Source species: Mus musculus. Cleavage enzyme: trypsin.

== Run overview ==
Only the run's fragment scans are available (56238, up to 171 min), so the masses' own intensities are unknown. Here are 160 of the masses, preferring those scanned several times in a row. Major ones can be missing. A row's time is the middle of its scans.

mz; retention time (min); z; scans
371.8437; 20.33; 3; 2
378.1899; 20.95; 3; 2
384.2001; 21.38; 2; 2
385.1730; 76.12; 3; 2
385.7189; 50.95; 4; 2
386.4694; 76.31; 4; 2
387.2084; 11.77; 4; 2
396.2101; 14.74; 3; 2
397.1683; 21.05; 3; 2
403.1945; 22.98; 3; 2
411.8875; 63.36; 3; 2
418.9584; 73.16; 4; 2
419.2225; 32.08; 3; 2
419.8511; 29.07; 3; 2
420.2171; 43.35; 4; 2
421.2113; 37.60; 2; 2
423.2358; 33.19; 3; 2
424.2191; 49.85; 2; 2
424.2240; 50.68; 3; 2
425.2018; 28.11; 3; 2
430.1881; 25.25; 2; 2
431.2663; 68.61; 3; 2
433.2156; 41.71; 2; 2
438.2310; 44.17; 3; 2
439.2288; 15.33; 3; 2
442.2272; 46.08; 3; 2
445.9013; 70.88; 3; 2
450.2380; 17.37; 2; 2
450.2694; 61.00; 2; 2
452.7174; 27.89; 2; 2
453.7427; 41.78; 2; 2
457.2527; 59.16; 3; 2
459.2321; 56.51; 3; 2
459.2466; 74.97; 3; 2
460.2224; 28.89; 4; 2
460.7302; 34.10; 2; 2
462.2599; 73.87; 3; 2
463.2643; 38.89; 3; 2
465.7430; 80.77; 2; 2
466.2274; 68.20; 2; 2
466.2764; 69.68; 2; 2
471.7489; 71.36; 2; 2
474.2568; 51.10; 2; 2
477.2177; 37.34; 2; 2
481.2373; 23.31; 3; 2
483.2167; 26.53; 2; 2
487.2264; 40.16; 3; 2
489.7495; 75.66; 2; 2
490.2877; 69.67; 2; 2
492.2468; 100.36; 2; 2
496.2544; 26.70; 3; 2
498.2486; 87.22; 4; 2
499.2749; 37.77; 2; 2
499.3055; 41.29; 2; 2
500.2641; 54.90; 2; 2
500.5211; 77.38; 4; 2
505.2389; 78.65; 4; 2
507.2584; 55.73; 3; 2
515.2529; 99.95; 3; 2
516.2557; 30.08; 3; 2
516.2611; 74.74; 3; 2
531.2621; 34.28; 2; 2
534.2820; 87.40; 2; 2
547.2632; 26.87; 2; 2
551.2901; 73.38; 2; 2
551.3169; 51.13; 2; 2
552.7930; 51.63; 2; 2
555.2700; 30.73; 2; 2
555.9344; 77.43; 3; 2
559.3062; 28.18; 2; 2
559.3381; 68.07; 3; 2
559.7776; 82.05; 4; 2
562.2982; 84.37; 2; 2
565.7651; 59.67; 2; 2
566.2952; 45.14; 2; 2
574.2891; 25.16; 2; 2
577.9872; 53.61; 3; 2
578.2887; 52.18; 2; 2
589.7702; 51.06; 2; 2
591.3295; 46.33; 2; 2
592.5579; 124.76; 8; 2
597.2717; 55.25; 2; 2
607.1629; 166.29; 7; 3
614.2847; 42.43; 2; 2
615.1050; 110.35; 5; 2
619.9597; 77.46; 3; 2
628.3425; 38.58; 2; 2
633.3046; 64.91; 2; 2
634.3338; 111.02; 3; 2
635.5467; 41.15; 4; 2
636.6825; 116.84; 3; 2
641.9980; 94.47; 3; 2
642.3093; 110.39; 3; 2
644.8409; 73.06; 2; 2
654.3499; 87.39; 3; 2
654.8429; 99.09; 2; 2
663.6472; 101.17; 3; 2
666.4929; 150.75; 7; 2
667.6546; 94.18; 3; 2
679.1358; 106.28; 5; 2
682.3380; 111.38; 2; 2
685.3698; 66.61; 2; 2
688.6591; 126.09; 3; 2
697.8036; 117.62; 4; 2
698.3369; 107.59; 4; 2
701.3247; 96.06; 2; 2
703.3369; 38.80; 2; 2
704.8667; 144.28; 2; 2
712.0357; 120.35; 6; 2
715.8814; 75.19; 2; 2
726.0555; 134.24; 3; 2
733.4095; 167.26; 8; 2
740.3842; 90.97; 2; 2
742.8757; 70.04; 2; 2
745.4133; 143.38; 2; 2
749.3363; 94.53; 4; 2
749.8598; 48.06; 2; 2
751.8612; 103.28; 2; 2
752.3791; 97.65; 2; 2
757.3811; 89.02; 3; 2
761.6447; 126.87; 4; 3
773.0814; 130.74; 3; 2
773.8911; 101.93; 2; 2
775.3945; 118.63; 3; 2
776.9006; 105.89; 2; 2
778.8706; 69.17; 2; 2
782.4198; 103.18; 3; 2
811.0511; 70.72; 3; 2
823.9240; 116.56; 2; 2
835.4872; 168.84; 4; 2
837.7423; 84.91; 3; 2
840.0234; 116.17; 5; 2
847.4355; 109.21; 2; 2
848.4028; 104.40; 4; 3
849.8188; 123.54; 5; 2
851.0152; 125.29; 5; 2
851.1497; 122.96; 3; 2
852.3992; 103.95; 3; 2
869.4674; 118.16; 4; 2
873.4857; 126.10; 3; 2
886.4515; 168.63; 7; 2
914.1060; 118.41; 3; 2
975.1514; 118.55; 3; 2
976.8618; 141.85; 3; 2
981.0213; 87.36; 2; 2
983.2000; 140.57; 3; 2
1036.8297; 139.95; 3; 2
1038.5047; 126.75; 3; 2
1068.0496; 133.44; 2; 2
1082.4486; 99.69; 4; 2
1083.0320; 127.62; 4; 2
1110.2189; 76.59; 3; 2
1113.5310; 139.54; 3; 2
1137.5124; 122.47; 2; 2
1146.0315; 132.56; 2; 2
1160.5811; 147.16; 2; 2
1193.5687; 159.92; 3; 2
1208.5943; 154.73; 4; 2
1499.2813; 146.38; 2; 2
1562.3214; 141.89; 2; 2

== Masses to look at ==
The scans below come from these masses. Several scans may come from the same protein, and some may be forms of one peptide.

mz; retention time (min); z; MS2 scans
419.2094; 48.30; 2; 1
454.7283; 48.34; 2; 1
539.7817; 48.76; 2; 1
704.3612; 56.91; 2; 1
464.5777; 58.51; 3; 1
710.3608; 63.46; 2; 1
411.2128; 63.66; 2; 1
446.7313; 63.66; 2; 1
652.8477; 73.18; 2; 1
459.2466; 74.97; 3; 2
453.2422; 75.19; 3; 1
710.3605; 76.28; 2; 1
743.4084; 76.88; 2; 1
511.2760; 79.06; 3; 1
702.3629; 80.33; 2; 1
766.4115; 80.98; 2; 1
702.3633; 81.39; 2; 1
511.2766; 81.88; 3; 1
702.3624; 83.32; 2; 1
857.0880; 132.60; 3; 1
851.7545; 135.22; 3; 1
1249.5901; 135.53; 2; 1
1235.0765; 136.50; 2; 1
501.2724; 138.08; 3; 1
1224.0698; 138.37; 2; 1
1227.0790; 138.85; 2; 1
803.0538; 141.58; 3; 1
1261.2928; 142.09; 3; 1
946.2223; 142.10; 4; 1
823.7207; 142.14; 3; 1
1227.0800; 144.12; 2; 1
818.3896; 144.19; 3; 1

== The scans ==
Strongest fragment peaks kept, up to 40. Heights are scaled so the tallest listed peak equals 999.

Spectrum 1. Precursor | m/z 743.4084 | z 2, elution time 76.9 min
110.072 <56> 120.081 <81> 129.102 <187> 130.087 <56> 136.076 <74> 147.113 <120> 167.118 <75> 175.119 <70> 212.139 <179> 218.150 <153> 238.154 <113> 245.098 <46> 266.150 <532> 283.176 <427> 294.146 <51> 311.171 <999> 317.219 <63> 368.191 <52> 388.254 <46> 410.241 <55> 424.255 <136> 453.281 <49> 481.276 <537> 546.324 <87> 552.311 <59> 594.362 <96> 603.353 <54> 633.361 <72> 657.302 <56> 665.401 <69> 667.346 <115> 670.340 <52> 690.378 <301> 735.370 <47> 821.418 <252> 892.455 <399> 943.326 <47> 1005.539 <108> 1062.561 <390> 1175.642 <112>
Peak annotations:
147.113 → y1
218.150 → y2
317.219 → y3
388.254 → y4
546.324 → y6
633.361 → y7
690.378 → y8
821.418 → y9
892.455 → y10
1005.539 → y11
1062.561 → y12
1175.642 → y13
311.171 → b3
424.255 → b4
481.276 → b5
594.362 → b6
665.401 → b7
129.102 → y1-H2O
130.087 → y1-NH3
294.146 → b3-NH3
283.176 → a3
453.281 → a5
Assignment: KAE(-h2o)IGIAMGSGTAVAK (70%)
From: Sarcoplasmic/endoplasmic reticulum calcium ATPase 1 (Atp2a1, Q8R429) (or a close relative), if the peptide is right

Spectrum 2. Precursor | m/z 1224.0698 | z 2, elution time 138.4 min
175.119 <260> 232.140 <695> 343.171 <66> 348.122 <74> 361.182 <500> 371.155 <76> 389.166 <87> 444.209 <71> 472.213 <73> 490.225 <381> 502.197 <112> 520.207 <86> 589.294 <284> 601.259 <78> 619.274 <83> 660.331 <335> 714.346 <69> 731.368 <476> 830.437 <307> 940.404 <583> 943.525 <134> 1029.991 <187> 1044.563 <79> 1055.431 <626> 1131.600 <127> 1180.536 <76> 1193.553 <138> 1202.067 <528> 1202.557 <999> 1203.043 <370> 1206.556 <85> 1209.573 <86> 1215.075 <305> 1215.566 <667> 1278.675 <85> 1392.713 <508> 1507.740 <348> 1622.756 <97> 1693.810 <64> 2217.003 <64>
Peak annotations: no assignments
Assignment: none found

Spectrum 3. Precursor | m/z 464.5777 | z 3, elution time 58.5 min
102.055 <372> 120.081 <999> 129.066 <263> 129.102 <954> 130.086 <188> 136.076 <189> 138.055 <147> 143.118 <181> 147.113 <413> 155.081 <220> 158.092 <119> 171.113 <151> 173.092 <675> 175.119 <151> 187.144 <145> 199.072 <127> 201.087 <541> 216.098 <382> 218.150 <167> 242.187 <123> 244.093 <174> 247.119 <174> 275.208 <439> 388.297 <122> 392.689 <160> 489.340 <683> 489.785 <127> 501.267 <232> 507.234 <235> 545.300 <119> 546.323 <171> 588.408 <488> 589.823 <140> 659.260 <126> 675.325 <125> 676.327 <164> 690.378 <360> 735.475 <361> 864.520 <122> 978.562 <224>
Peak annotations:
147.113 → y1
218.150 → y2
546.323 → y6
690.378 → y8
201.087 → b2
129.102 → y1-H2O
130.086 → y1-NH3
173.092 → a2
102.055 → imm(E)
Assignment: AEIGIAM(ox)GSGTAVAK (85%); else SEIGIAMGSGTAVAK (5%)
From: Sarcoplasmic/endoplasmic reticulum calcium ATPase 1 (Atp2a1, Q8R429) (or a close relative)
Likely also present: TNAENEFVTIKK, 3+, precursor 465.25. Ions: b2 216.098, y2 275.208, y4 489.340, y5 588.408, b6 659.260, y6 735.475, y7 864.520, y8 978.562

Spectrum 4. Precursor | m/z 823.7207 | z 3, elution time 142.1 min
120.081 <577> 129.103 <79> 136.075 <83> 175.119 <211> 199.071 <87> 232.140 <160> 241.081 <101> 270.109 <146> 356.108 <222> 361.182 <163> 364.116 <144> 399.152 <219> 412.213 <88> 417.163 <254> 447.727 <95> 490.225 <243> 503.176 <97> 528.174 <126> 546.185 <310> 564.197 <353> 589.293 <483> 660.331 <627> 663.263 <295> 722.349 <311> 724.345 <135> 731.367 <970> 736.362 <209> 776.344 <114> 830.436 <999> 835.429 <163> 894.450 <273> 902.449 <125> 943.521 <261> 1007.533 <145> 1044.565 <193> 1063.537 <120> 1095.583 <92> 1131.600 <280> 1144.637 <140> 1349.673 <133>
Peak annotations:
175.119 → y1
232.140 → y2
361.182 → y3
490.225 → y4
589.293 → y5
660.331 → y6
731.367 → y7
830.436 → y8
943.521 → y9
1044.565 → y10
1131.600 → y11
417.163 → b4
564.197 → b5
663.263 → b6
776.344 → b7
270.109 → b3-H2O
399.152 → b4-H2O
546.185 → b5-H2O
364.116 → int(SEM(ox))
120.081 → imm(F)
Assignment: (fo)-TASEM(ox)VLADDNFSTIVAAVEEGR (80%); else TAS(fo)EM(ox)VLADDNFSTIVAAVEEGR (5%)
From: Sarcoplasmic/endoplasmic reticulum calcium ATPase 1 (Atp2a1, Q8R429) (or a close relative)

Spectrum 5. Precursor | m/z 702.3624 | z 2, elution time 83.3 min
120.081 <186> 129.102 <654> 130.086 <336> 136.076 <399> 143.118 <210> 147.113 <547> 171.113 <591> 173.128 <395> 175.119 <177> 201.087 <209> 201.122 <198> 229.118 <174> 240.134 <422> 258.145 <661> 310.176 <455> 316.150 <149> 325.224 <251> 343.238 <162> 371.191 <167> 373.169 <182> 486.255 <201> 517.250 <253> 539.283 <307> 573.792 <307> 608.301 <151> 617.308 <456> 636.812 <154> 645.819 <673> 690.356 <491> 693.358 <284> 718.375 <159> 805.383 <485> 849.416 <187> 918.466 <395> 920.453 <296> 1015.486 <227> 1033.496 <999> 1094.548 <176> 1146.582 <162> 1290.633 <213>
Peak annotations:
147.113 → y1
718.375 → y8
849.416 → y9
920.453 → y10
201.087 → b2
371.191 → b4
129.102 → y1-H2O
130.086 → y1-NH3
201.122 → y2-NH3
693.358 → prec-H2O++
Assignment: AEIGIAMGS(fo)GTAVAK (25%); else AEIGIAMGSGT(fo)AVAK (15%)
From: Sarcoplasmic/endoplasmic reticulum calcium ATPase 1 (Atp2a1, Q8R429) (or a close relative), if the peptide is right

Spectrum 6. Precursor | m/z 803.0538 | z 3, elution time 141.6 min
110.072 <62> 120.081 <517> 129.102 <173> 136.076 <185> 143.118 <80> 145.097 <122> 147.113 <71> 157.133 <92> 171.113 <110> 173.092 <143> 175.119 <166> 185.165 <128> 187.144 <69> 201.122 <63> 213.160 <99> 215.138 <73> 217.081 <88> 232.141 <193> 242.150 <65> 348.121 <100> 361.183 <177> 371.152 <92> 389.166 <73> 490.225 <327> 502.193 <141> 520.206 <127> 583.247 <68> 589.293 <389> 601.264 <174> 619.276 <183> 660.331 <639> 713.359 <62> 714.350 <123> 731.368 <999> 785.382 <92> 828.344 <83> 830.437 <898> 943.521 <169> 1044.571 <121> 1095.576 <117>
Peak annotations: no assignments
Assignment: unidentified

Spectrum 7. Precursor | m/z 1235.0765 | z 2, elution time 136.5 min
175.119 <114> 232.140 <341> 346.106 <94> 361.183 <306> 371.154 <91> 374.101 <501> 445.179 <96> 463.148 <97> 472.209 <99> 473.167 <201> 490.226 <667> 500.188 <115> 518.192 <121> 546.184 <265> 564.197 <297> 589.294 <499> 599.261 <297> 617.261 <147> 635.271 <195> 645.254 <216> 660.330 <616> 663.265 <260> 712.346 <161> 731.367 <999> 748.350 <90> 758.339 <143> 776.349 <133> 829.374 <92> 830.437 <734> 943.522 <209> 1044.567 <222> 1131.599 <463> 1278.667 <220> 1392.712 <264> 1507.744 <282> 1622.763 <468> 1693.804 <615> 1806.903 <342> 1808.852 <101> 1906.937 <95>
Peak annotations:
175.119 → y1
232.140 → y2
361.183 → y3
490.226 → y4
589.294 → y5
660.330 → y6
731.367 → y7
830.437 → y8
943.522 → y9
1044.567 → y10
1131.599 → y11
1278.667 → y12
1392.712 → y13
1507.744 → y14
1622.763 → y15
1693.804 → y16
564.197 → b5
663.265 → b6
776.349 → b7
546.184 → b5-H2O
645.254 → b6-H2O
712.346 → b7-CH4SO
758.339 → b7-H2O
829.374 → b8-H2O
635.271 → a6
748.350 → a7
463.148 → int(AS(fo)EM(ox))
Assignment: TAS(fo)EM(ox)VLADDNFSTIVAAVEEGR (50%); else T(fo)ASEM(ox)VLADDNFSTIVAAVEEGR (30%); else (fo)-TASEM(ox)VLADDNFSTIVAAVEEGR (10%)
From: Sarcoplasmic/endoplasmic reticulum calcium ATPase 1 (Atp2a1, Q8R429) (or a close relative)

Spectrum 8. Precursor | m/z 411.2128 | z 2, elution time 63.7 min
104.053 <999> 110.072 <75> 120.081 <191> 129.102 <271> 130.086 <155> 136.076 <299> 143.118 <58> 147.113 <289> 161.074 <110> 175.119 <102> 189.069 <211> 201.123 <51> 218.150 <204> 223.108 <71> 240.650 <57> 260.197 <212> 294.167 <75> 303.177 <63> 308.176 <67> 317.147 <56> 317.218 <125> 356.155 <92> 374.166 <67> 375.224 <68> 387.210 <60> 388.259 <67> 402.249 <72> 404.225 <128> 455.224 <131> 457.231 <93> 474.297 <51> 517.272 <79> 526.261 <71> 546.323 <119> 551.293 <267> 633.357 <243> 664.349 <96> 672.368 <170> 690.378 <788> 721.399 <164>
Against scan 3, the neutral mass is about 570.30 Da lighter. The peaks in common include that scan's y1, y2, y6 and y8.
Peak annotations:
147.113 → y1
218.150 → y2
317.218 → y3
388.259 → y4
546.323 → y6
633.357 → y7
690.378 → y8
189.069 → b2
129.102 → y1-H2O
130.086 → y1-NH3
201.123 → y2-NH3
308.176 → y7-H2O++
672.368 → y8-H2O
161.074 → a2
317.147 → int(SGTA)
104.053 → imm(M)
Assignment: MGSGTAVAK (99%)
From: Sarcoplasmic/endoplasmic reticulum calcium ATPase 1 (Atp2a1, Q8R429) (or a close relative)

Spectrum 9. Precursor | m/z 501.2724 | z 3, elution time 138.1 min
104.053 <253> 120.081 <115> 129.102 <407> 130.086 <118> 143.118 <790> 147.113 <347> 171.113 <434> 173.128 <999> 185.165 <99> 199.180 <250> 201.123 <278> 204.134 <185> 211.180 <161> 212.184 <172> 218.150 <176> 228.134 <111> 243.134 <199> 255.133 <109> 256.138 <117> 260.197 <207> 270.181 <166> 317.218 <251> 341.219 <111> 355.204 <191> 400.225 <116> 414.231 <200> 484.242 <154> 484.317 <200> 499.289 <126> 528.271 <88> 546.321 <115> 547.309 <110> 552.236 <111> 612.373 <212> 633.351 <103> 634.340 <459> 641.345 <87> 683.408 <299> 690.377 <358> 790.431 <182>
Peak annotations: no assignments
Assignment: not identified

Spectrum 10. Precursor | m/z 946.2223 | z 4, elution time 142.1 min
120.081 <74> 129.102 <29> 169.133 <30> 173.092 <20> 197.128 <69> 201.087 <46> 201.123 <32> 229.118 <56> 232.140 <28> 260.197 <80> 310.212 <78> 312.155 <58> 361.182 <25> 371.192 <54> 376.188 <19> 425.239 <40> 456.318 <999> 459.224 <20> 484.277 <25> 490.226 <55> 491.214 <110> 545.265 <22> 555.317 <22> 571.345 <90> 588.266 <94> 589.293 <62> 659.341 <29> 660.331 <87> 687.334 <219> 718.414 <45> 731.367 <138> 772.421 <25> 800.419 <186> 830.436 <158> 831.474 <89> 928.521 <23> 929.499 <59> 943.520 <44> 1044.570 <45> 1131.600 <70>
Peak annotations:
232.140 → y2
361.182 → y3
490.226 → y4
589.293 → y5
660.331 → y6
731.367 → y7
830.436 → y8
943.520 → y9
1044.570 → y10
1131.600 → y11
201.087 → b2
371.192 → b4
484.277 → b5
555.317 → b6
173.092 → a2
120.081 → imm(F)
Assignment: AEIGIAMGSGTAVAKTASEMVLADDNFSTIVAAVEEGR (90%)
From: Sarcoplasmic/endoplasmic reticulum calcium ATPase 1 (Atp2a1, Q8R429)

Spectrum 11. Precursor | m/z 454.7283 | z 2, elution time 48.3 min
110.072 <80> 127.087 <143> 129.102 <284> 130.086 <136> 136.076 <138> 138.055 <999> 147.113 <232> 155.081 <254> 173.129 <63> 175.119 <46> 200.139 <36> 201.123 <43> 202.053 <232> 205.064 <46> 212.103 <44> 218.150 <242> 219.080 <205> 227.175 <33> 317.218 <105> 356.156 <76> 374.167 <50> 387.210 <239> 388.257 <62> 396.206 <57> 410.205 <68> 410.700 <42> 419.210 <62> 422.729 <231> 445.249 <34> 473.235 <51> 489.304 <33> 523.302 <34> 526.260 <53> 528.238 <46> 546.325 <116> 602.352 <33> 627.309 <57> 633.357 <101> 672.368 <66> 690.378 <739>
Relative to scan 3, this peptide measures about 483.27 Da lighter. The peaks in common include that scan's y1, y2, y6 and y8.
Peak annotations:
147.113 → y1
218.150 → y2
317.218 → y3
388.257 → y4
489.304 → y5
546.325 → y6
633.357 → y7
690.378 → y8
419.210 → y9++
219.080 → b2
129.102 → y1-H2O
130.086 → y1-NH3
200.139 → y2-H2O
201.123 → y2-NH3
672.368 → y8-H2O
387.210 → y9-CH4SO++
410.205 → y9-H2O++
410.700 → y9-NH3++
155.081 → b2-CH4SO
212.103 → b3-CH4SO
356.156 → b5-CH4SO
528.238 → b7-CH4SO
627.309 → b8-CH4SO
422.729 → prec-CH4SO++
205.064 → int(M(ox)G)
Assignment: AM(ox)GSGTAVAK (99%)
From: Sarcoplasmic/endoplasmic reticulum calcium ATPase 1 (Atp2a1, Q8R429) (or a close relative)

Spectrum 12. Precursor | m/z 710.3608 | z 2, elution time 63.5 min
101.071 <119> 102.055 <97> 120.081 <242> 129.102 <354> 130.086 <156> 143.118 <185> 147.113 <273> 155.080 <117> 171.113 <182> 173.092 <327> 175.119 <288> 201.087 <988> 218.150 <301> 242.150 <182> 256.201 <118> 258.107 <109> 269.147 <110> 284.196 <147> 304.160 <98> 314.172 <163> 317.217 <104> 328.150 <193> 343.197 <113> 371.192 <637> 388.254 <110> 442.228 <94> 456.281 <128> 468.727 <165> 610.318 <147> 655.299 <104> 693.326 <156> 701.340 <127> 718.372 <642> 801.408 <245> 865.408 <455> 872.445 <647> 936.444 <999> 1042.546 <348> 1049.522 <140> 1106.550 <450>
Relative to scan 3, this peptide measures about 28.00 Da heavier. Shared peaks include that scan's b2, y1 and y2. Moved by the same mass: scan 3's y8 to 718.372.
Peak annotations:
147.113 → y1
218.150 → y2
317.217 → y3
388.254 → y4
718.372 → y8
865.408 → y9
936.444 → y10
468.727 → y10++
1049.522 → y11
1106.550 → y12
610.318 → y13++
201.087 → b2
314.172 → b3
371.192 → b4
129.102 → y1-H2O
130.086 → y1-NH3
701.340 → y8-NH3
801.408 → y9-CH4SO
872.445 → y10-CH4SO
1042.546 → y12-CH4SO
173.092 → a2
343.197 → a4
143.118 → int(IG-CO)
171.113 → int(IG)
242.150 → int(GIA)
284.196 → int(IGI)
102.055 → imm(E)
Assignment: AEIGIAM(ox)GS(fo)GTAVAK (55%); else AEIGIAM(ox)GSGT(fo)AVAK (30%)
From: Sarcoplasmic/endoplasmic reticulum calcium ATPase 1 (Atp2a1, Q8R429) (or a close relative)

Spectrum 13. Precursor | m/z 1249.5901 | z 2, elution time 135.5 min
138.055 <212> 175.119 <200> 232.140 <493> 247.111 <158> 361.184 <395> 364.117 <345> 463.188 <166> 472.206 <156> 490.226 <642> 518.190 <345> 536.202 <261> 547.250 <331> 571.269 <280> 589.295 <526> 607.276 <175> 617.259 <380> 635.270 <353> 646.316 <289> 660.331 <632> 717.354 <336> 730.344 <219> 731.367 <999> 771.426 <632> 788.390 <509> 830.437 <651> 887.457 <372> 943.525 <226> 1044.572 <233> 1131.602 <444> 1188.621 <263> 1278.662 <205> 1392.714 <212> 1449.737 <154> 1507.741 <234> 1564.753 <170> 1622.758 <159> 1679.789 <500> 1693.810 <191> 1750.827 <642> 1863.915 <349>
Compared with scan 10, the neutral mass is about 1283.69 Da lighter. Shared peaks include that scan's y4, y5, y6, y7, y8, y9, y10 and y11.
Peak annotations:
175.119 → y1
232.140 → y2
361.184 → y3
490.226 → y4
589.295 → y5
660.331 → y6
731.367 → y7
830.437 → y8
943.525 → y9
1044.572 → y10
1131.602 → y11
1278.662 → y12
1392.714 → y13
1507.741 → y14
1679.789 → y15
1750.827 → y16
1863.915 → y17
536.202 → b5
635.270 → b6
472.206 → b5-CH4SO
518.190 → b5-H2O
571.269 → b6-CH4SO
617.259 → b6-H2O
730.344 → b7-H2O
607.276 → a6
247.111 → int(M(ox)V)
364.117 → int(SEM(ox))
463.188 → int(SEM(ox)V)
Assignment: TASEM(ox)VLAD(cam)DNFSTIVAAVEEGR (50%); else TASEM(ox)VLADD(cam)NFSTIVAAVEEGR (25%)
From: Sarcoplasmic/endoplasmic reticulum calcium ATPase 1 (Atp2a1, Q8R429) (or a close relative), if the peptide is right

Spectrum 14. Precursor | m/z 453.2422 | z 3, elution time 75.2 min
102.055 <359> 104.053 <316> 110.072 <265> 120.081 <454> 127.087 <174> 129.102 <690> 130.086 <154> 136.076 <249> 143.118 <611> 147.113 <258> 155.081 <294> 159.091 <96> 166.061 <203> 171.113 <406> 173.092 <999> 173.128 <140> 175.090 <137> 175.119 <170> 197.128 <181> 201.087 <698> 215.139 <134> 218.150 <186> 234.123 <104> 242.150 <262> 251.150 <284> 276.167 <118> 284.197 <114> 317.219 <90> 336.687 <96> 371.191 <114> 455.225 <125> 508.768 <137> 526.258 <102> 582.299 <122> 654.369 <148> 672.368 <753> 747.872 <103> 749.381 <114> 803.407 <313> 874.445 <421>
Peak annotations:
147.113 → y1
218.150 → y2
317.219 → y3
672.368 → y8
336.687 → y8++
803.407 → y9
874.445 → y10
201.087 → b2
371.191 → b4
129.102 → y1-H2O
130.086 → y1-NH3
173.092 → a2
127.087 → int(T(-h2o)A-CO)
143.118 → int(IG-CO)
155.081 → int(T(-h2o)A)
171.113 → int(IG)
242.150 → int(GIA)
284.197 → int(IGI)
102.055 → imm(E)
104.053 → imm(M)
Assignment: AEIGIAMGSGT(-h2o)AVAK (45%); else AEIGIAMGS(-h2o)GTAVAK (40%)
From: Sarcoplasmic/endoplasmic reticulum calcium ATPase 1 (Atp2a1, Q8R429) (or a close relative)

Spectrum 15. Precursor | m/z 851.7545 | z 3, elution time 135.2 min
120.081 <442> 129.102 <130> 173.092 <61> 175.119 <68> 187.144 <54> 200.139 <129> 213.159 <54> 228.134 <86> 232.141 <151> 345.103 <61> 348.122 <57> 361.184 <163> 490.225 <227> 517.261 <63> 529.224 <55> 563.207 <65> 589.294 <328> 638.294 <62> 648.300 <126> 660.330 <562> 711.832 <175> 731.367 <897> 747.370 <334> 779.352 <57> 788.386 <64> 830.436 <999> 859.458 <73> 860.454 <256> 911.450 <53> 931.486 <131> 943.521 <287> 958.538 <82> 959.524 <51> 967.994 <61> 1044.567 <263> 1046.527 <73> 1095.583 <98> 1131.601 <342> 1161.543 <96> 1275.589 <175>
Against scan 10, the neutral mass is about 1228.62 Da lighter. Shared peaks include that scan's y4, y5, y6, y7, y8, y9, y10 and y11.
Peak annotations:
175.119 → y1
232.141 → y2
361.184 → y3
490.225 → y4
589.294 → y5
660.330 → y6
731.367 → y7
830.436 → y8
943.521 → y9
1044.567 → y10
1131.601 → y11
517.261 → b5
648.300 → b6
747.370 → b7
860.454 → b8
931.486 → b9
1046.527 → b10
1161.543 → b11
1275.589 → b12
638.294 → b12++
711.832 → b13++
173.092 → int(TA)
213.159 → int(VL)
345.103 → int(DDN)
348.122 → int(SEM)
120.081 → imm(F)
Assignment: KTASEMVLADDNFSTIVAAVEEGR (99%)
From: Sarcoplasmic/endoplasmic reticulum calcium ATPase 1 (Atp2a1, Q8R429) (or a close relative)

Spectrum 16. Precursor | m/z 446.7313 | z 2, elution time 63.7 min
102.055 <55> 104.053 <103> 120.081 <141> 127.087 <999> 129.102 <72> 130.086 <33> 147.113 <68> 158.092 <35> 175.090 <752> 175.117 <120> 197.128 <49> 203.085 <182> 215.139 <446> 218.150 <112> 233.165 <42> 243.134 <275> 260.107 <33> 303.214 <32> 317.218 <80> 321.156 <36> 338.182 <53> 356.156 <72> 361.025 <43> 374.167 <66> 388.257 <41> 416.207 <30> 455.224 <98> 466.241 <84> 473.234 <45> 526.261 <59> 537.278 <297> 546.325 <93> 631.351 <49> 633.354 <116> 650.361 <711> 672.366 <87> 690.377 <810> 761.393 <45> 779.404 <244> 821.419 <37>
Compared with scan 11, the neutral mass is about 15.99 Da lighter. The peaks in common include scan 11's y1, y2, y3, y4, y6, y7 and y8. Shifted by that mass: that scan's b2 to 203.085.
Peak annotations:
147.113 → y1
218.150 → y2
317.218 → y3
388.257 → y4
546.325 → y6
633.354 → y7
690.377 → y8
821.419 → y9
203.085 → b2
260.107 → b3
129.102 → y1-H2O
130.086 → y1-NH3
672.366 → y8-H2O
175.090 → a2
104.053 → imm(M)
Assignment: AMGSGTAVAK (99%)
From: Sarcoplasmic/endoplasmic reticulum calcium ATPase 1 (Atp2a1, Q8R429) (or a close relative)

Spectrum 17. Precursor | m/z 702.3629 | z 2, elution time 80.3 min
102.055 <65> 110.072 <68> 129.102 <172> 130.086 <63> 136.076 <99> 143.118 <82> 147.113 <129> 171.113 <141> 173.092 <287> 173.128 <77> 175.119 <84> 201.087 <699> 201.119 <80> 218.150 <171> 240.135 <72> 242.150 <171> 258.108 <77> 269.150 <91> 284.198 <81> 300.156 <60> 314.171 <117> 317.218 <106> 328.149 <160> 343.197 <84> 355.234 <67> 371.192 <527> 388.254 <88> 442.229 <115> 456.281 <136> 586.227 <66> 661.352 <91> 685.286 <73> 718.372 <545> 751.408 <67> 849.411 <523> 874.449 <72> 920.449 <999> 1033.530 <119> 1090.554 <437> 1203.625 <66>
Compared with scan 3, this peptide measures about 12.00 Da heavier. Recurring here: scan 3's b2, y1 and y2.
Peak annotations:
147.113 → y1
218.150 → y2
317.218 → y3
388.254 → y4
661.352 → y7
718.372 → y8
849.411 → y9
920.449 → y10
1033.530 → y11
1090.554 → y12
201.087 → b2
314.171 → b3
371.192 → b4
129.102 → y1-H2O
130.086 → y1-NH3
173.092 → a2
343.197 → a4
143.118 → int(IG-CO)
171.113 → int(IG)
242.150 → int(GIA)
284.198 → int(IGI)
300.156 → int(EIG)
355.234 → int(IGIA)
102.055 → imm(E)
Assignment: AEIGIAMGS(fo)GTAVAK (55%); else AEIGIAMGSGT(fo)AVAK (30%)
From: Sarcoplasmic/endoplasmic reticulum calcium ATPase 1 (Atp2a1, Q8R429) (or a close relative)

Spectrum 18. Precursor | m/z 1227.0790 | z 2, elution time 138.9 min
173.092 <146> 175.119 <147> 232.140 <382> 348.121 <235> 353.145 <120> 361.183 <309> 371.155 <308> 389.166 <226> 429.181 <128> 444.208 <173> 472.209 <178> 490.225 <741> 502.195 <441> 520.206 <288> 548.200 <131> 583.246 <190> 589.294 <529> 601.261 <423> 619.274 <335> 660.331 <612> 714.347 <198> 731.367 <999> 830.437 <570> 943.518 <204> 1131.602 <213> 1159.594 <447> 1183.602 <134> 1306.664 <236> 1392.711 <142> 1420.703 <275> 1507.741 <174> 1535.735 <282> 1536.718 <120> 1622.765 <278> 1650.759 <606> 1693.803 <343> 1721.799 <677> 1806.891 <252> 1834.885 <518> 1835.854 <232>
Compared with scan 15, this peptide measures about 100.10 Da lighter. Recurring here: scan 15's y2, y3, y4, y5, y6, y7, y8 and y9.
Peak annotations:
175.119 → y1
232.140 → y2
361.183 → y3
490.225 → y4
589.294 → y5
660.331 → y6
731.367 → y7
830.437 → y8
943.518 → y9
1159.594 → y11
1306.664 → y12
1420.703 → y13
1535.735 → y14
1650.759 → y15
1721.799 → y16
1834.885 → y17
173.092 → b2
389.166 → b4
520.206 → b5
619.274 → b6
371.155 → b4-H2O
502.195 → b5-H2O
601.261 → b6-H2O
714.347 → b7-H2O
348.121 → int(SEM)
Assignment: TASEMVLADDNFS(fo)TIVAAVEEGR (55%); else TASEMVLADDNFST(fo)IVAAVEEGR (35%)
From: Sarcoplasmic/endoplasmic reticulum calcium ATPase 1 (Atp2a1, Q8R429) (or a close relative)

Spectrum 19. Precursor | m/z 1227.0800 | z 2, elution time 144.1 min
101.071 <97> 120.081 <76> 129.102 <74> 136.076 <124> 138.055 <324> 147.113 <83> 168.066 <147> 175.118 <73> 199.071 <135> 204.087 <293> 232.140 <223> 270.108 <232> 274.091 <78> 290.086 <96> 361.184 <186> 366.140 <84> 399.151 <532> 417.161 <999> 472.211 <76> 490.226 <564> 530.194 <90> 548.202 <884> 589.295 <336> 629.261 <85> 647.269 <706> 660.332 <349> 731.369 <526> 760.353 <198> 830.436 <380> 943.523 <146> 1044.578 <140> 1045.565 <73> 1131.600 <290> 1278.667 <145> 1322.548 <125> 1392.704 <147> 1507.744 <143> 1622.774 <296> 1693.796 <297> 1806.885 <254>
Relative to scan 15, the neutral mass is about 100.10 Da lighter. The peaks in common include that scan's y3, y4, y5, y6, y7, y8, y9 and y11. Shifted by that mass: that scan's b5 to 417.161 (b4 here), b6 to 548.202 (b5 here), b7 to 647.269 (b6 here), b8 to 760.353 (b7 here).
Peak annotations:
175.118 → y1
232.140 → y2
361.184 → y3
490.226 → y4
589.295 → y5
660.332 → y6
731.369 → y7
830.436 → y8
943.523 → y9
1131.600 → y11
1278.667 → y12
1392.704 → y13
1507.744 → y14
1622.774 → y15
1693.796 → y16
1806.885 → y17
417.161 → b4
548.202 → b5
647.269 → b6
760.353 → b7
1322.548 → b12
472.211 → y4-H2O
270.108 → b3-H2O
399.151 → b4-H2O
530.194 → b5-H2O
629.261 → b6-H2O
120.081 → imm(F)
Assignment: (fo)-TASEMVLADDNFSTIVAAVEEGR (85%)
From: Sarcoplasmic/endoplasmic reticulum calcium ATPase 1 (Atp2a1, Q8R429) (or a close relative)

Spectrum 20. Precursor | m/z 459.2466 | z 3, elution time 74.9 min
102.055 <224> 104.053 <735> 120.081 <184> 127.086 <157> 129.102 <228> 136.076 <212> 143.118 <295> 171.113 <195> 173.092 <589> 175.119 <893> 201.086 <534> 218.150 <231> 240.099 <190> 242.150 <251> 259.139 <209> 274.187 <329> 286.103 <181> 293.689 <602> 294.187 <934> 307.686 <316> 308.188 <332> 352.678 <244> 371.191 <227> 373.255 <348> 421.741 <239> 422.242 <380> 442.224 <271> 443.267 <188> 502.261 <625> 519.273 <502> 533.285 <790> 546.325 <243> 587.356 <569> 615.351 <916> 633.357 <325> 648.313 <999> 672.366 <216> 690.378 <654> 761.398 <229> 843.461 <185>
Compared with scan 3, the neutral mass is about 15.99 Da lighter. Shared peaks include that scan's b2, y2, y6 and y8.
Peak annotations:
218.150 → y2
546.325 → y6
633.357 → y7
690.378 → y8
201.086 → b2
371.191 → b4
129.102 → y1-H2O
615.351 → y7-H2O
672.366 → y8-H2O
173.092 → a2
242.150 → int(GIA)
102.055 → imm(E)
104.053 → imm(M)
Assignment: AEIGIAMGSGTAVAK (90%)
From: Sarcoplasmic/endoplasmic reticulum calcium ATPase 1 (Atp2a1, Q8R429) (or a close relative)

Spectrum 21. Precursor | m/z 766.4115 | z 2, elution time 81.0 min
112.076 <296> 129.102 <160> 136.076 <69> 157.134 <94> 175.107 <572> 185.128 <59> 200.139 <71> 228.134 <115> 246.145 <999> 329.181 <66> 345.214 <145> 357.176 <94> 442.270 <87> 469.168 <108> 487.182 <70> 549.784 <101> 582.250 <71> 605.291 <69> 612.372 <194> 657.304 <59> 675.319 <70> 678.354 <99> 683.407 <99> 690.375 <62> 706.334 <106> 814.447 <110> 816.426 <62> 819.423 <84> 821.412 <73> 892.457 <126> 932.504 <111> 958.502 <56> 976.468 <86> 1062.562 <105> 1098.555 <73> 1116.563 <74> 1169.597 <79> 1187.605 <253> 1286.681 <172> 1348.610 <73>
Peak annotations: no assignments
Assignment: not identified

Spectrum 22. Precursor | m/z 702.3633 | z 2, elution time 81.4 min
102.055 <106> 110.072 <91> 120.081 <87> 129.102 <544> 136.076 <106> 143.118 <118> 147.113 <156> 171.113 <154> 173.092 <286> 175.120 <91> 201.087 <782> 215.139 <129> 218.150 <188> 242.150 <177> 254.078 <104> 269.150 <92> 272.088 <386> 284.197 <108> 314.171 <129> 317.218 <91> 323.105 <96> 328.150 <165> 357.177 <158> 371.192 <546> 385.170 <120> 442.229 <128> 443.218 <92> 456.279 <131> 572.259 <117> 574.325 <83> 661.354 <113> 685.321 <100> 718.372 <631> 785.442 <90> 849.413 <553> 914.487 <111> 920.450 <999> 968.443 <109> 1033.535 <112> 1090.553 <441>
Compared with scan 20, the neutral mass is about 27.99 Da heavier. Recurring here: scan 20's b2, b4 and y2. Moved by the same mass: that scan's y6 to 574.325, y7 to 661.354, y8 to 718.372.
Peak annotations:
147.113 → y1
218.150 → y2
317.218 → y3
574.325 → y6
661.354 → y7
718.372 → y8
849.413 → y9
920.450 → y10
1033.535 → y11
1090.553 → y12
201.087 → b2
314.171 → b3
371.192 → b4
129.102 → y1-H2O
173.092 → a2
143.118 → int(IG-CO)
171.113 → int(IG)
242.150 → int(GIA)
284.197 → int(IGI)
357.177 → int(GT(fo)AV)
102.055 → imm(E)
Assignment: AEIGIAMGSGT(fo)AVAK (65%); else AEIGIAMGS(fo)GTAVAK (20%)
From: Sarcoplasmic/endoplasmic reticulum calcium ATPase 1 (Atp2a1, Q8R429) (or a close relative)

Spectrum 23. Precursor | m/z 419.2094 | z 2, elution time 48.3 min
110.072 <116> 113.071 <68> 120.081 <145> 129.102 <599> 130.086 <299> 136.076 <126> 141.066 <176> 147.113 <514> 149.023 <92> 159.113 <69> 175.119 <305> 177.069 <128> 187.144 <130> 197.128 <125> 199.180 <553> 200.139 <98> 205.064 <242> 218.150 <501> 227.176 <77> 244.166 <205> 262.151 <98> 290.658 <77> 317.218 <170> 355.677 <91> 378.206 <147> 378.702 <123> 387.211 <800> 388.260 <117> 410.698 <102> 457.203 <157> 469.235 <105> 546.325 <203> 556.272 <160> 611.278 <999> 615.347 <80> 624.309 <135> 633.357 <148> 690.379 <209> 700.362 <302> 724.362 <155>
Compared with scan 8, this peptide measures about 15.99 Da heavier. Recurring here: that scan's y1, y2, y3, y6, y7 and y8. Moved by the same mass: scan 8's b2 to 205.064.
Peak annotations:
147.113 → y1
218.150 → y2
317.218 → y3
546.325 → y6
633.357 → y7
690.379 → y8
205.064 → b2
129.102 → y1-H2O
130.086 → y1-NH3
200.139 → y2-H2O
615.347 → y7-H2O
141.066 → b2-CH4SO
457.203 → b6-CH4SO
556.272 → b7-CH4SO
177.069 → a2
387.211 → prec-CH4SO++
410.698 → prec-NH3++
Assignment: M(ox)GSGTAVAK (99%)
From: Sarcoplasmic/endoplasmic reticulum calcium ATPase 1 (Atp2a1, Q8R429) (or a close relative)

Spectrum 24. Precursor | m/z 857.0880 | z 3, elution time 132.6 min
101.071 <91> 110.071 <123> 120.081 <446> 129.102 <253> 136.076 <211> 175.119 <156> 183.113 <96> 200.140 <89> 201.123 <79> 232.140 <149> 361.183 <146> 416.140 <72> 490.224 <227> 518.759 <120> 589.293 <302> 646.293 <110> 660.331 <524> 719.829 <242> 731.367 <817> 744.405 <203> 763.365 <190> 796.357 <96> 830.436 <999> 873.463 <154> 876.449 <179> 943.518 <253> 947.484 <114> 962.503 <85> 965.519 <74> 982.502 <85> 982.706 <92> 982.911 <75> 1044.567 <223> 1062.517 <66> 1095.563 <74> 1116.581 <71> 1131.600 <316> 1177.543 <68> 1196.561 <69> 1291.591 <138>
Relative to scan 15, the neutral mass is about 16.00 Da heavier. Recurring here: scan 15's y4, y5, y6, y7, y8, y9, y10 and y11. Shifted by that mass: that scan's b7 to 763.365, b8 to 876.449, b9 to 947.484, b10 to 1062.517, b11 to 1177.543.
Peak annotations:
175.119 → y1
232.140 → y2
361.183 → y3
490.224 → y4
589.293 → y5
660.331 → y6
731.367 → y7
830.436 → y8
943.518 → y9
1044.567 → y10
1131.600 → y11
763.365 → b7
876.449 → b8
947.484 → b9
1062.517 → b10
1177.543 → b11
1291.591 → b12
646.293 → b12++
719.829 → b13++
416.140 → int(ADDN)
120.081 → imm(F)
Assignment: KTASEM(ox)VLADDNFSTIVAAVEEGR (99%)
From: Sarcoplasmic/endoplasmic reticulum calcium ATPase 1 (Atp2a1, Q8R429) (or a close relative)

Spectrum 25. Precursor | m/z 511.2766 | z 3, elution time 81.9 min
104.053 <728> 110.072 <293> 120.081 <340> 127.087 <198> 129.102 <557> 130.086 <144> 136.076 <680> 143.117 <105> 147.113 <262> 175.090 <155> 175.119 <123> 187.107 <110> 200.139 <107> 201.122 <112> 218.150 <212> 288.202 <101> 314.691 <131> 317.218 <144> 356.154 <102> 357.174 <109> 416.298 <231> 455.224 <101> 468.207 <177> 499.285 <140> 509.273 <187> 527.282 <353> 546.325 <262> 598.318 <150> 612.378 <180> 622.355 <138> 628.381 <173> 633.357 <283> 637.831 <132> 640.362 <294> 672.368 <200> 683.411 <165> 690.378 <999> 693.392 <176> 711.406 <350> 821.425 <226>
Compared with scan 20, the neutral mass is about 156.09 Da heavier. Recurring here: scan 20's y2, y6, y7 and y8. Shifted by that mass: scan 20's b2 to 357.174 (b3 here), b4 to 527.282 (b5 here).
Peak annotations:
147.113 → y1
218.150 → y2
317.218 → y3
546.325 → y6
633.357 → y7
690.378 → y8
821.425 → y9
357.174 → b3
527.282 → b5
640.362 → b6
711.406 → b7
130.086 → y1-NH3
201.122 → y2-NH3
672.368 → y8-H2O
509.273 → b5-H2O
622.355 → b6-H2O
693.392 → b7-H2O
129.102 → a1
200.139 → a2
499.285 → a5
683.411 → a7
104.053 → imm(M)
Assignment: (fo)-KAEIGIAMGSGTAVAK (80%)
From: Sarcoplasmic/endoplasmic reticulum calcium ATPase 1 (Atp2a1, Q8R429) (or a close relative), if the peptide is right

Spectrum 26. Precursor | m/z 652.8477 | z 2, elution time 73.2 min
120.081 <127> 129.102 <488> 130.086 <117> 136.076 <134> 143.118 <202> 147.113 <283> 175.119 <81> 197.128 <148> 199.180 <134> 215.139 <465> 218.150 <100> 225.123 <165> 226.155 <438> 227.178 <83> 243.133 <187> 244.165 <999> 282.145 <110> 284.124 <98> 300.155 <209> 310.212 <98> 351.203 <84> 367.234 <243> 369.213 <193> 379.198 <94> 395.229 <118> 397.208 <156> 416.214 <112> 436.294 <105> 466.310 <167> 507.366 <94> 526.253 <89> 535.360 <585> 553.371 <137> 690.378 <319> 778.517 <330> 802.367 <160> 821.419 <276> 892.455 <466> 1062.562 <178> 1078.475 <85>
Against scan 20, the neutral mass is about 71.04 Da lighter. Shared peaks include scan 20's y2 and y8. Shifted by that mass: scan 20's b4 to 300.155 (b3 here).
Peak annotations:
147.113 → y1
218.150 → y2
690.378 → y8
821.419 → y9
892.455 → y10
1062.562 → y12
243.133 → b2
300.155 → b3
129.102 → y1-H2O
130.086 → y1-NH3
225.123 → b2-H2O
282.145 → b3-H2O
395.229 → b4-H2O
215.139 → a2
Assignment: EIGIAMGSGTAVAK (99%)
From: Sarcoplasmic/endoplasmic reticulum calcium ATPase 1 (Atp2a1, Q8R429) (or a close relative)

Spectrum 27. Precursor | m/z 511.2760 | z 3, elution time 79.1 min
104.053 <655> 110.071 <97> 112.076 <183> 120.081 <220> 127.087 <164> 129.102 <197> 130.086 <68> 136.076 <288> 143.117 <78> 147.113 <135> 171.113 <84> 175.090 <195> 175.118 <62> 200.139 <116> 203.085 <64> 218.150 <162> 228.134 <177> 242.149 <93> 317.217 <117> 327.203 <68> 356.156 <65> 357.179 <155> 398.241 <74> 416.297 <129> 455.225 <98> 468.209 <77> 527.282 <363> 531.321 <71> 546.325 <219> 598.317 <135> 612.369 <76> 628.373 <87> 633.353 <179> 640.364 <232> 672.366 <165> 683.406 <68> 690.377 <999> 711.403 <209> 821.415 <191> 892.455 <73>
Compared with scan 20, this peptide measures about 156.09 Da heavier. The peaks in common include scan 20's y2, y6, y7 and y8. Moved by the same mass: scan 20's b2 to 357.179 (b3 here), b4 to 527.282 (b5 here).
Peak annotations:
147.113 → y1
218.150 → y2
317.217 → y3
546.325 → y6
633.353 → y7
690.377 → y8
821.415 → y9
892.455 → y10
228.134 → b2
357.179 → b3
527.282 → b5
640.364 → b6
711.403 → b7
130.086 → y1-NH3
672.366 → y8-H2O
129.102 → a1
200.139 → a2
612.369 → a6
683.406 → a7
143.117 → int(IG-CO)
171.113 → int(IG)
175.090 → int(AM-CO)
203.085 → int(AM)
242.149 → int(GIA)
104.053 → imm(M)
Assignment: (fo)-KAEIGIAMGSGTAVAK (55%); else K(fo)AEIGIAMGSGTAVAK (30%)
From: Sarcoplasmic/endoplasmic reticulum calcium ATPase 1 (Atp2a1, Q8R429) (or a close relative)

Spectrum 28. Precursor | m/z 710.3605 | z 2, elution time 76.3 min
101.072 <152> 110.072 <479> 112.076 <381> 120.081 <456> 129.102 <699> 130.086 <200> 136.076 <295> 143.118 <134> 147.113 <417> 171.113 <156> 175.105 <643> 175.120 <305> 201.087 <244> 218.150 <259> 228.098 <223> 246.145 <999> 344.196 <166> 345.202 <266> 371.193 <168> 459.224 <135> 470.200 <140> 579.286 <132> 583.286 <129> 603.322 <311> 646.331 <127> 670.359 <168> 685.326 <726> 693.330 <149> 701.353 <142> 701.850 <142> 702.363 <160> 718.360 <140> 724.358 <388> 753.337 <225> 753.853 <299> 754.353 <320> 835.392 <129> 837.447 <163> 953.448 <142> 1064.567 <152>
Peak annotations:
175.105 → y1
246.145 → y2
718.360 → y8
201.087 → b2
371.193 → b4
702.363 → b7
701.353 → prec-H2O++
701.850 → prec-NH3++
Assignment: AEIGIAM(ox)GSGTAVAK(fo) (30%); else AEIGIAM(ox)GS(fo)GTAVAK (5%)
From: Sarcoplasmic/endoplasmic reticulum calcium ATPase 1 (Atp2a1, Q8R429) (or a close relative), if the peptide is right

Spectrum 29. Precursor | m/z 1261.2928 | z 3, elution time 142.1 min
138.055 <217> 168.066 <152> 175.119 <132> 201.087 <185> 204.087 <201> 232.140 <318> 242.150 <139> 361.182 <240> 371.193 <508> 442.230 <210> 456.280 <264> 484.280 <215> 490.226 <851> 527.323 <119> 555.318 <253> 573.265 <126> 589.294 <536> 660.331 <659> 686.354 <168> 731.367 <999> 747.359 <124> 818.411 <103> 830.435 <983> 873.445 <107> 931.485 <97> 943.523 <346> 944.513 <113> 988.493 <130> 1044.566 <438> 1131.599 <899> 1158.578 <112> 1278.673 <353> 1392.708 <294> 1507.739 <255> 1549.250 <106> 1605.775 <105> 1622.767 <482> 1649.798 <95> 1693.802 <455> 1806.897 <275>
Same neutral mass as scan 10, at another charge and at about the same time. Recurring here: scan 10's y4, y5, y6, y7, y8, y9, y10 and y11.
Peak annotations:
175.119 → y1
232.140 → y2
361.182 → y3
490.226 → y4
589.294 → y5
660.331 → y6
731.367 → y7
830.435 → y8
943.523 → y9
1044.566 → y10
1131.599 → y11
1278.673 → y12
1392.708 → y13
1507.739 → y14
1622.767 → y15
1693.802 → y16
1806.897 → y17
1649.798 → y33++
201.087 → b2
371.193 → b4
484.280 → b5
555.318 → b6
686.354 → b7
1158.578 → b13
873.445 → b19++
1605.775 → y32-NH3++
456.280 → a5
242.150 → int(GIA)
Assignment: AEIGIAMGSGTAVAKTASEMVLADDNFSTIVAAVEEGR (99%)
From: Sarcoplasmic/endoplasmic reticulum calcium ATPase 1 (Atp2a1, Q8R429)

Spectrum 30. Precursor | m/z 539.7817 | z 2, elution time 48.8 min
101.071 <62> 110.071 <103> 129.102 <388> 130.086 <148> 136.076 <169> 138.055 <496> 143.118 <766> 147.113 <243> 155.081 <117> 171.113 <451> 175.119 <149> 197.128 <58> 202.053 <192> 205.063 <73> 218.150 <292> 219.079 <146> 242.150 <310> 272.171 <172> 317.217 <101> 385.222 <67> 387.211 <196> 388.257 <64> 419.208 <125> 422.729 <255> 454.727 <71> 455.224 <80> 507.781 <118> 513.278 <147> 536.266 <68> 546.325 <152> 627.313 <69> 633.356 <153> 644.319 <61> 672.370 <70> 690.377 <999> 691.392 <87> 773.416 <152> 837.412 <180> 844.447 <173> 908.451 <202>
Compared with scan 11, the neutral mass is about 170.11 Da heavier. Recurring here: scan 11's y1, y2, y3, y4, y6, y7, y8 and y9++.
Peak annotations:
147.113 → y1
218.150 → y2
317.217 → y3
388.257 → y4
546.325 → y6
633.356 → y7
690.377 → y8
837.412 → y9
419.208 → y9++
908.451 → y10
454.727 → y10++
171.113 → b2
242.150 → b3
129.102 → y1-H2O
130.086 → y1-NH3
672.370 → y8-H2O
773.416 → y9-CH4SO
387.211 → y9-CH4SO++
844.447 → y10-CH4SO
422.729 → y10-CH4SO++
627.313 → b8-CH4SO
143.118 → a2
507.781 → prec-CH4SO++
205.063 → int(M(ox)G)
219.079 → int(AM(ox))
Assignment: GIAM(ox)GSGTAVAK (99%)
From: Sarcoplasmic/endoplasmic reticulum calcium ATPase 1 (Atp2a1, Q8R429) (or a close relative)

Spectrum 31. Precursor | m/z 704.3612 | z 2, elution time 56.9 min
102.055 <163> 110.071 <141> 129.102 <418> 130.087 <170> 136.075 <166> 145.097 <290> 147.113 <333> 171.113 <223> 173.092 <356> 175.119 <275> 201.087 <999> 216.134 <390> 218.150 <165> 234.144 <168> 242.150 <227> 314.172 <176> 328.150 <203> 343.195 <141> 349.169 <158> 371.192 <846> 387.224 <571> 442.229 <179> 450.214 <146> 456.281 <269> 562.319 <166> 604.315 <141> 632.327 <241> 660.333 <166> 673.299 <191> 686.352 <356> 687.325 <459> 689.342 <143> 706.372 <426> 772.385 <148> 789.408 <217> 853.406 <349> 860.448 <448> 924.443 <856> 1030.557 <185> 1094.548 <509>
Relative to scan 20, the neutral mass is about 31.99 Da heavier. The peaks in common include that scan's b2, b4 and y2.
Peak annotations:
147.113 → y1
218.150 → y2
853.406 → y9
924.443 → y10
1094.548 → y12
604.315 → y13++
201.087 → b2
314.172 → b3
371.192 → b4
129.102 → y1-H2O
130.087 → y1-NH3
660.333 → y14-NH3++
173.092 → a2
343.195 → a4
171.113 → int(IG)
242.150 → int(GIA)
102.055 → imm(E)
Assignment: AEIGIAM(diox)GSGTAVAK (85%)
From: Sarcoplasmic/endoplasmic reticulum calcium ATPase 1 (Atp2a1, Q8R429) (or a close relative)

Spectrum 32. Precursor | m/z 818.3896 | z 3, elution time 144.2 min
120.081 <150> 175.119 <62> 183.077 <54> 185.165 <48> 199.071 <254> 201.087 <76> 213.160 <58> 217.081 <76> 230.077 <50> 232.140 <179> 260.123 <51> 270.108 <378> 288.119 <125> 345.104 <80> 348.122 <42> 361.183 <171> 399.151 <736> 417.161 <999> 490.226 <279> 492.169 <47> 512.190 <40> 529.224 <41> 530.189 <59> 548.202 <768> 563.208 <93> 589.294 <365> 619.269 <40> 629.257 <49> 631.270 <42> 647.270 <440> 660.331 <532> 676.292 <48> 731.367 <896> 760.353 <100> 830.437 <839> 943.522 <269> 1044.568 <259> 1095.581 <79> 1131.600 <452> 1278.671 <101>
The same neutral mass as scan 19, at another charge and at about the same time. The peaks in common include scan 19's y4, y5, y6, y7, y8, y9, y11 and y12.
Peak annotations:
175.119 → y1
232.140 → y2
361.183 → y3
490.226 → y4
589.294 → y5
660.331 → y6
731.367 → y7
830.437 → y8
943.522 → y9
1044.568 → y10
1131.600 → y11
1278.671 → y12
201.087 → b2
288.119 → b3
417.161 → b4
548.202 → b5
647.270 → b6
760.353 → b7
183.077 → b2-H2O
270.108 → b3-H2O
399.151 → b4-H2O
530.189 → b5-H2O
629.257 → b6-H2O
260.123 → a3
185.165 → int(VL-CO)
199.071 → int(SE-H2O)
213.160 → int(VL)
217.081 → int(SE)
230.077 → int(DN)
345.104 → int(DDN)
348.122 → int(SEM)
492.169 → int(DDNF)
120.081 → imm(F)
Assignment: (fo)-TASEMVLADDNFSTIVAAVEEGR (90%)
From: Sarcoplasmic/endoplasmic reticulum calcium ATPase 1 (Atp2a1, Q8R429) (or a close relative)

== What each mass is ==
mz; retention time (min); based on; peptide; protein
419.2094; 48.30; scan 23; M(ox)GSGTAVAK; Atp2a1 (or a close relative)
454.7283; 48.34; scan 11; AM(ox)GSGTAVAK; Atp2a1 (or a close relative)
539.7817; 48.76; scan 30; GIAM(ox)GSGTAVAK; Atp2a1 (or a close relative)
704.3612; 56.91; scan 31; AEIGIAM(diox)GSGTAVAK; Atp2a1 (or a close relative)
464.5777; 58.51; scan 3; AEIGIAM(ox)GSGTAVAK; Atp2a1 (or a close relative)
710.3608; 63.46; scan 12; AEIGIAM(ox)GS(fo)GTAVAK (site uncertain); Atp2a1 (or a close relative)
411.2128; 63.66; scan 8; MGSGTAVAK; Atp2a1 (or a close relative)
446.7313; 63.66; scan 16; AMGSGTAVAK; Atp2a1 (or a close relative)
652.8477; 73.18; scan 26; EIGIAMGSGTAVAK; Atp2a1 (or a close relative)
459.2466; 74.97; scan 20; AEIGIAMGSGTAVAK; Atp2a1 (or a close relative)
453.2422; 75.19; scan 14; AEIGIAMGSGT(-h2o)AVAK (site uncertain); Atp2a1 (or a close relative)
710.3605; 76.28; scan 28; AEIGIAM(ox)GSGTAVAK(fo) (only a guess); Atp2a1 (or a close relative), if the peptide is right
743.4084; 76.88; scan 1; KAE(-h2o)IGIAMGSGTAVAK (uncertain); Atp2a1 (or a close relative), if the peptide is right
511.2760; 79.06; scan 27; (fo)-KAEIGIAMGSGTAVAK (site uncertain); Atp2a1 (or a close relative)
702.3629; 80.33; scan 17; AEIGIAMGS(fo)GTAVAK (site uncertain); Atp2a1 (or a close relative)
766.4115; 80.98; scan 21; unassigned; -
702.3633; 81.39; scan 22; AEIGIAMGSGT(fo)AVAK (site uncertain); Atp2a1 (or a close relative)
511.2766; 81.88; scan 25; (fo)-KAEIGIAMGSGTAVAK (uncertain); Atp2a1 (or a close relative), if the peptide is right
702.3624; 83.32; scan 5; AEIGIAMGS(fo)GTAVAK (only a guess); Atp2a1 (or a close relative), if the peptide is right
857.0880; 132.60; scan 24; KTASEM(ox)VLADDNFSTIVAAVEEGR; Atp2a1 (or a close relative)
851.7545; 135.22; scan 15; KTASEMVLADDNFSTIVAAVEEGR; Atp2a1 (or a close relative)
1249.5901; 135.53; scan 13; TASEM(ox)VLAD(cam)DNFSTIVAAVEEGR (uncertain); Atp2a1 (or a close relative), if the peptide is right
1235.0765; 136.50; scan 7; TAS(fo)EM(ox)VLADDNFSTIVAAVEEGR (site uncertain); Atp2a1 (or a close relative)
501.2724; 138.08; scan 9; unassigned; -
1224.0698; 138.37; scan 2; unassigned; -
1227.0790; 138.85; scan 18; TASEMVLADDNFS(fo)TIVAAVEEGR (site uncertain); Atp2a1 (or a close relative)
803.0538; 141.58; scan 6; unassigned; -
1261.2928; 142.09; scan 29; AEIGIAMGSGTAVAKTASEMVLADDNFSTIVAAVEEGR; Atp2a1
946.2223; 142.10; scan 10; AEIGIAMGSGTAVAKTASEMVLADDNFSTIVAAVEEGR; Atp2a1
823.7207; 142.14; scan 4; (fo)-TASEM(ox)VLADDNFSTIVAAVEEGR (site uncertain); Atp2a1 (or a close relative)
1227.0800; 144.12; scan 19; (fo)-TASEMVLADDNFSTIVAAVEEGR; Atp2a1 (or a close relative)
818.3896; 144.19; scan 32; (fo)-TASEMVLADDNFSTIVAAVEEGR; Atp2a1 (or a close relative)

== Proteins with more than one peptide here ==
- Scans 3, 4, 7, 8, 10, 11, 12, 14, 15, 16, 17, 18, 19, 20, 22, 23, 24, 26, 27, 29, 30, 31 and 32: 9 peptides of Sarcoplasmic/endoplasmic reticulum calcium ATPase 1 (Atp2a1, Q8R429). These scans cover residues 713-751 of its 994 residues. 8 of the peptides could also come from a close relative. Scans 1, 5, 13, 25 and 28 may belong here too.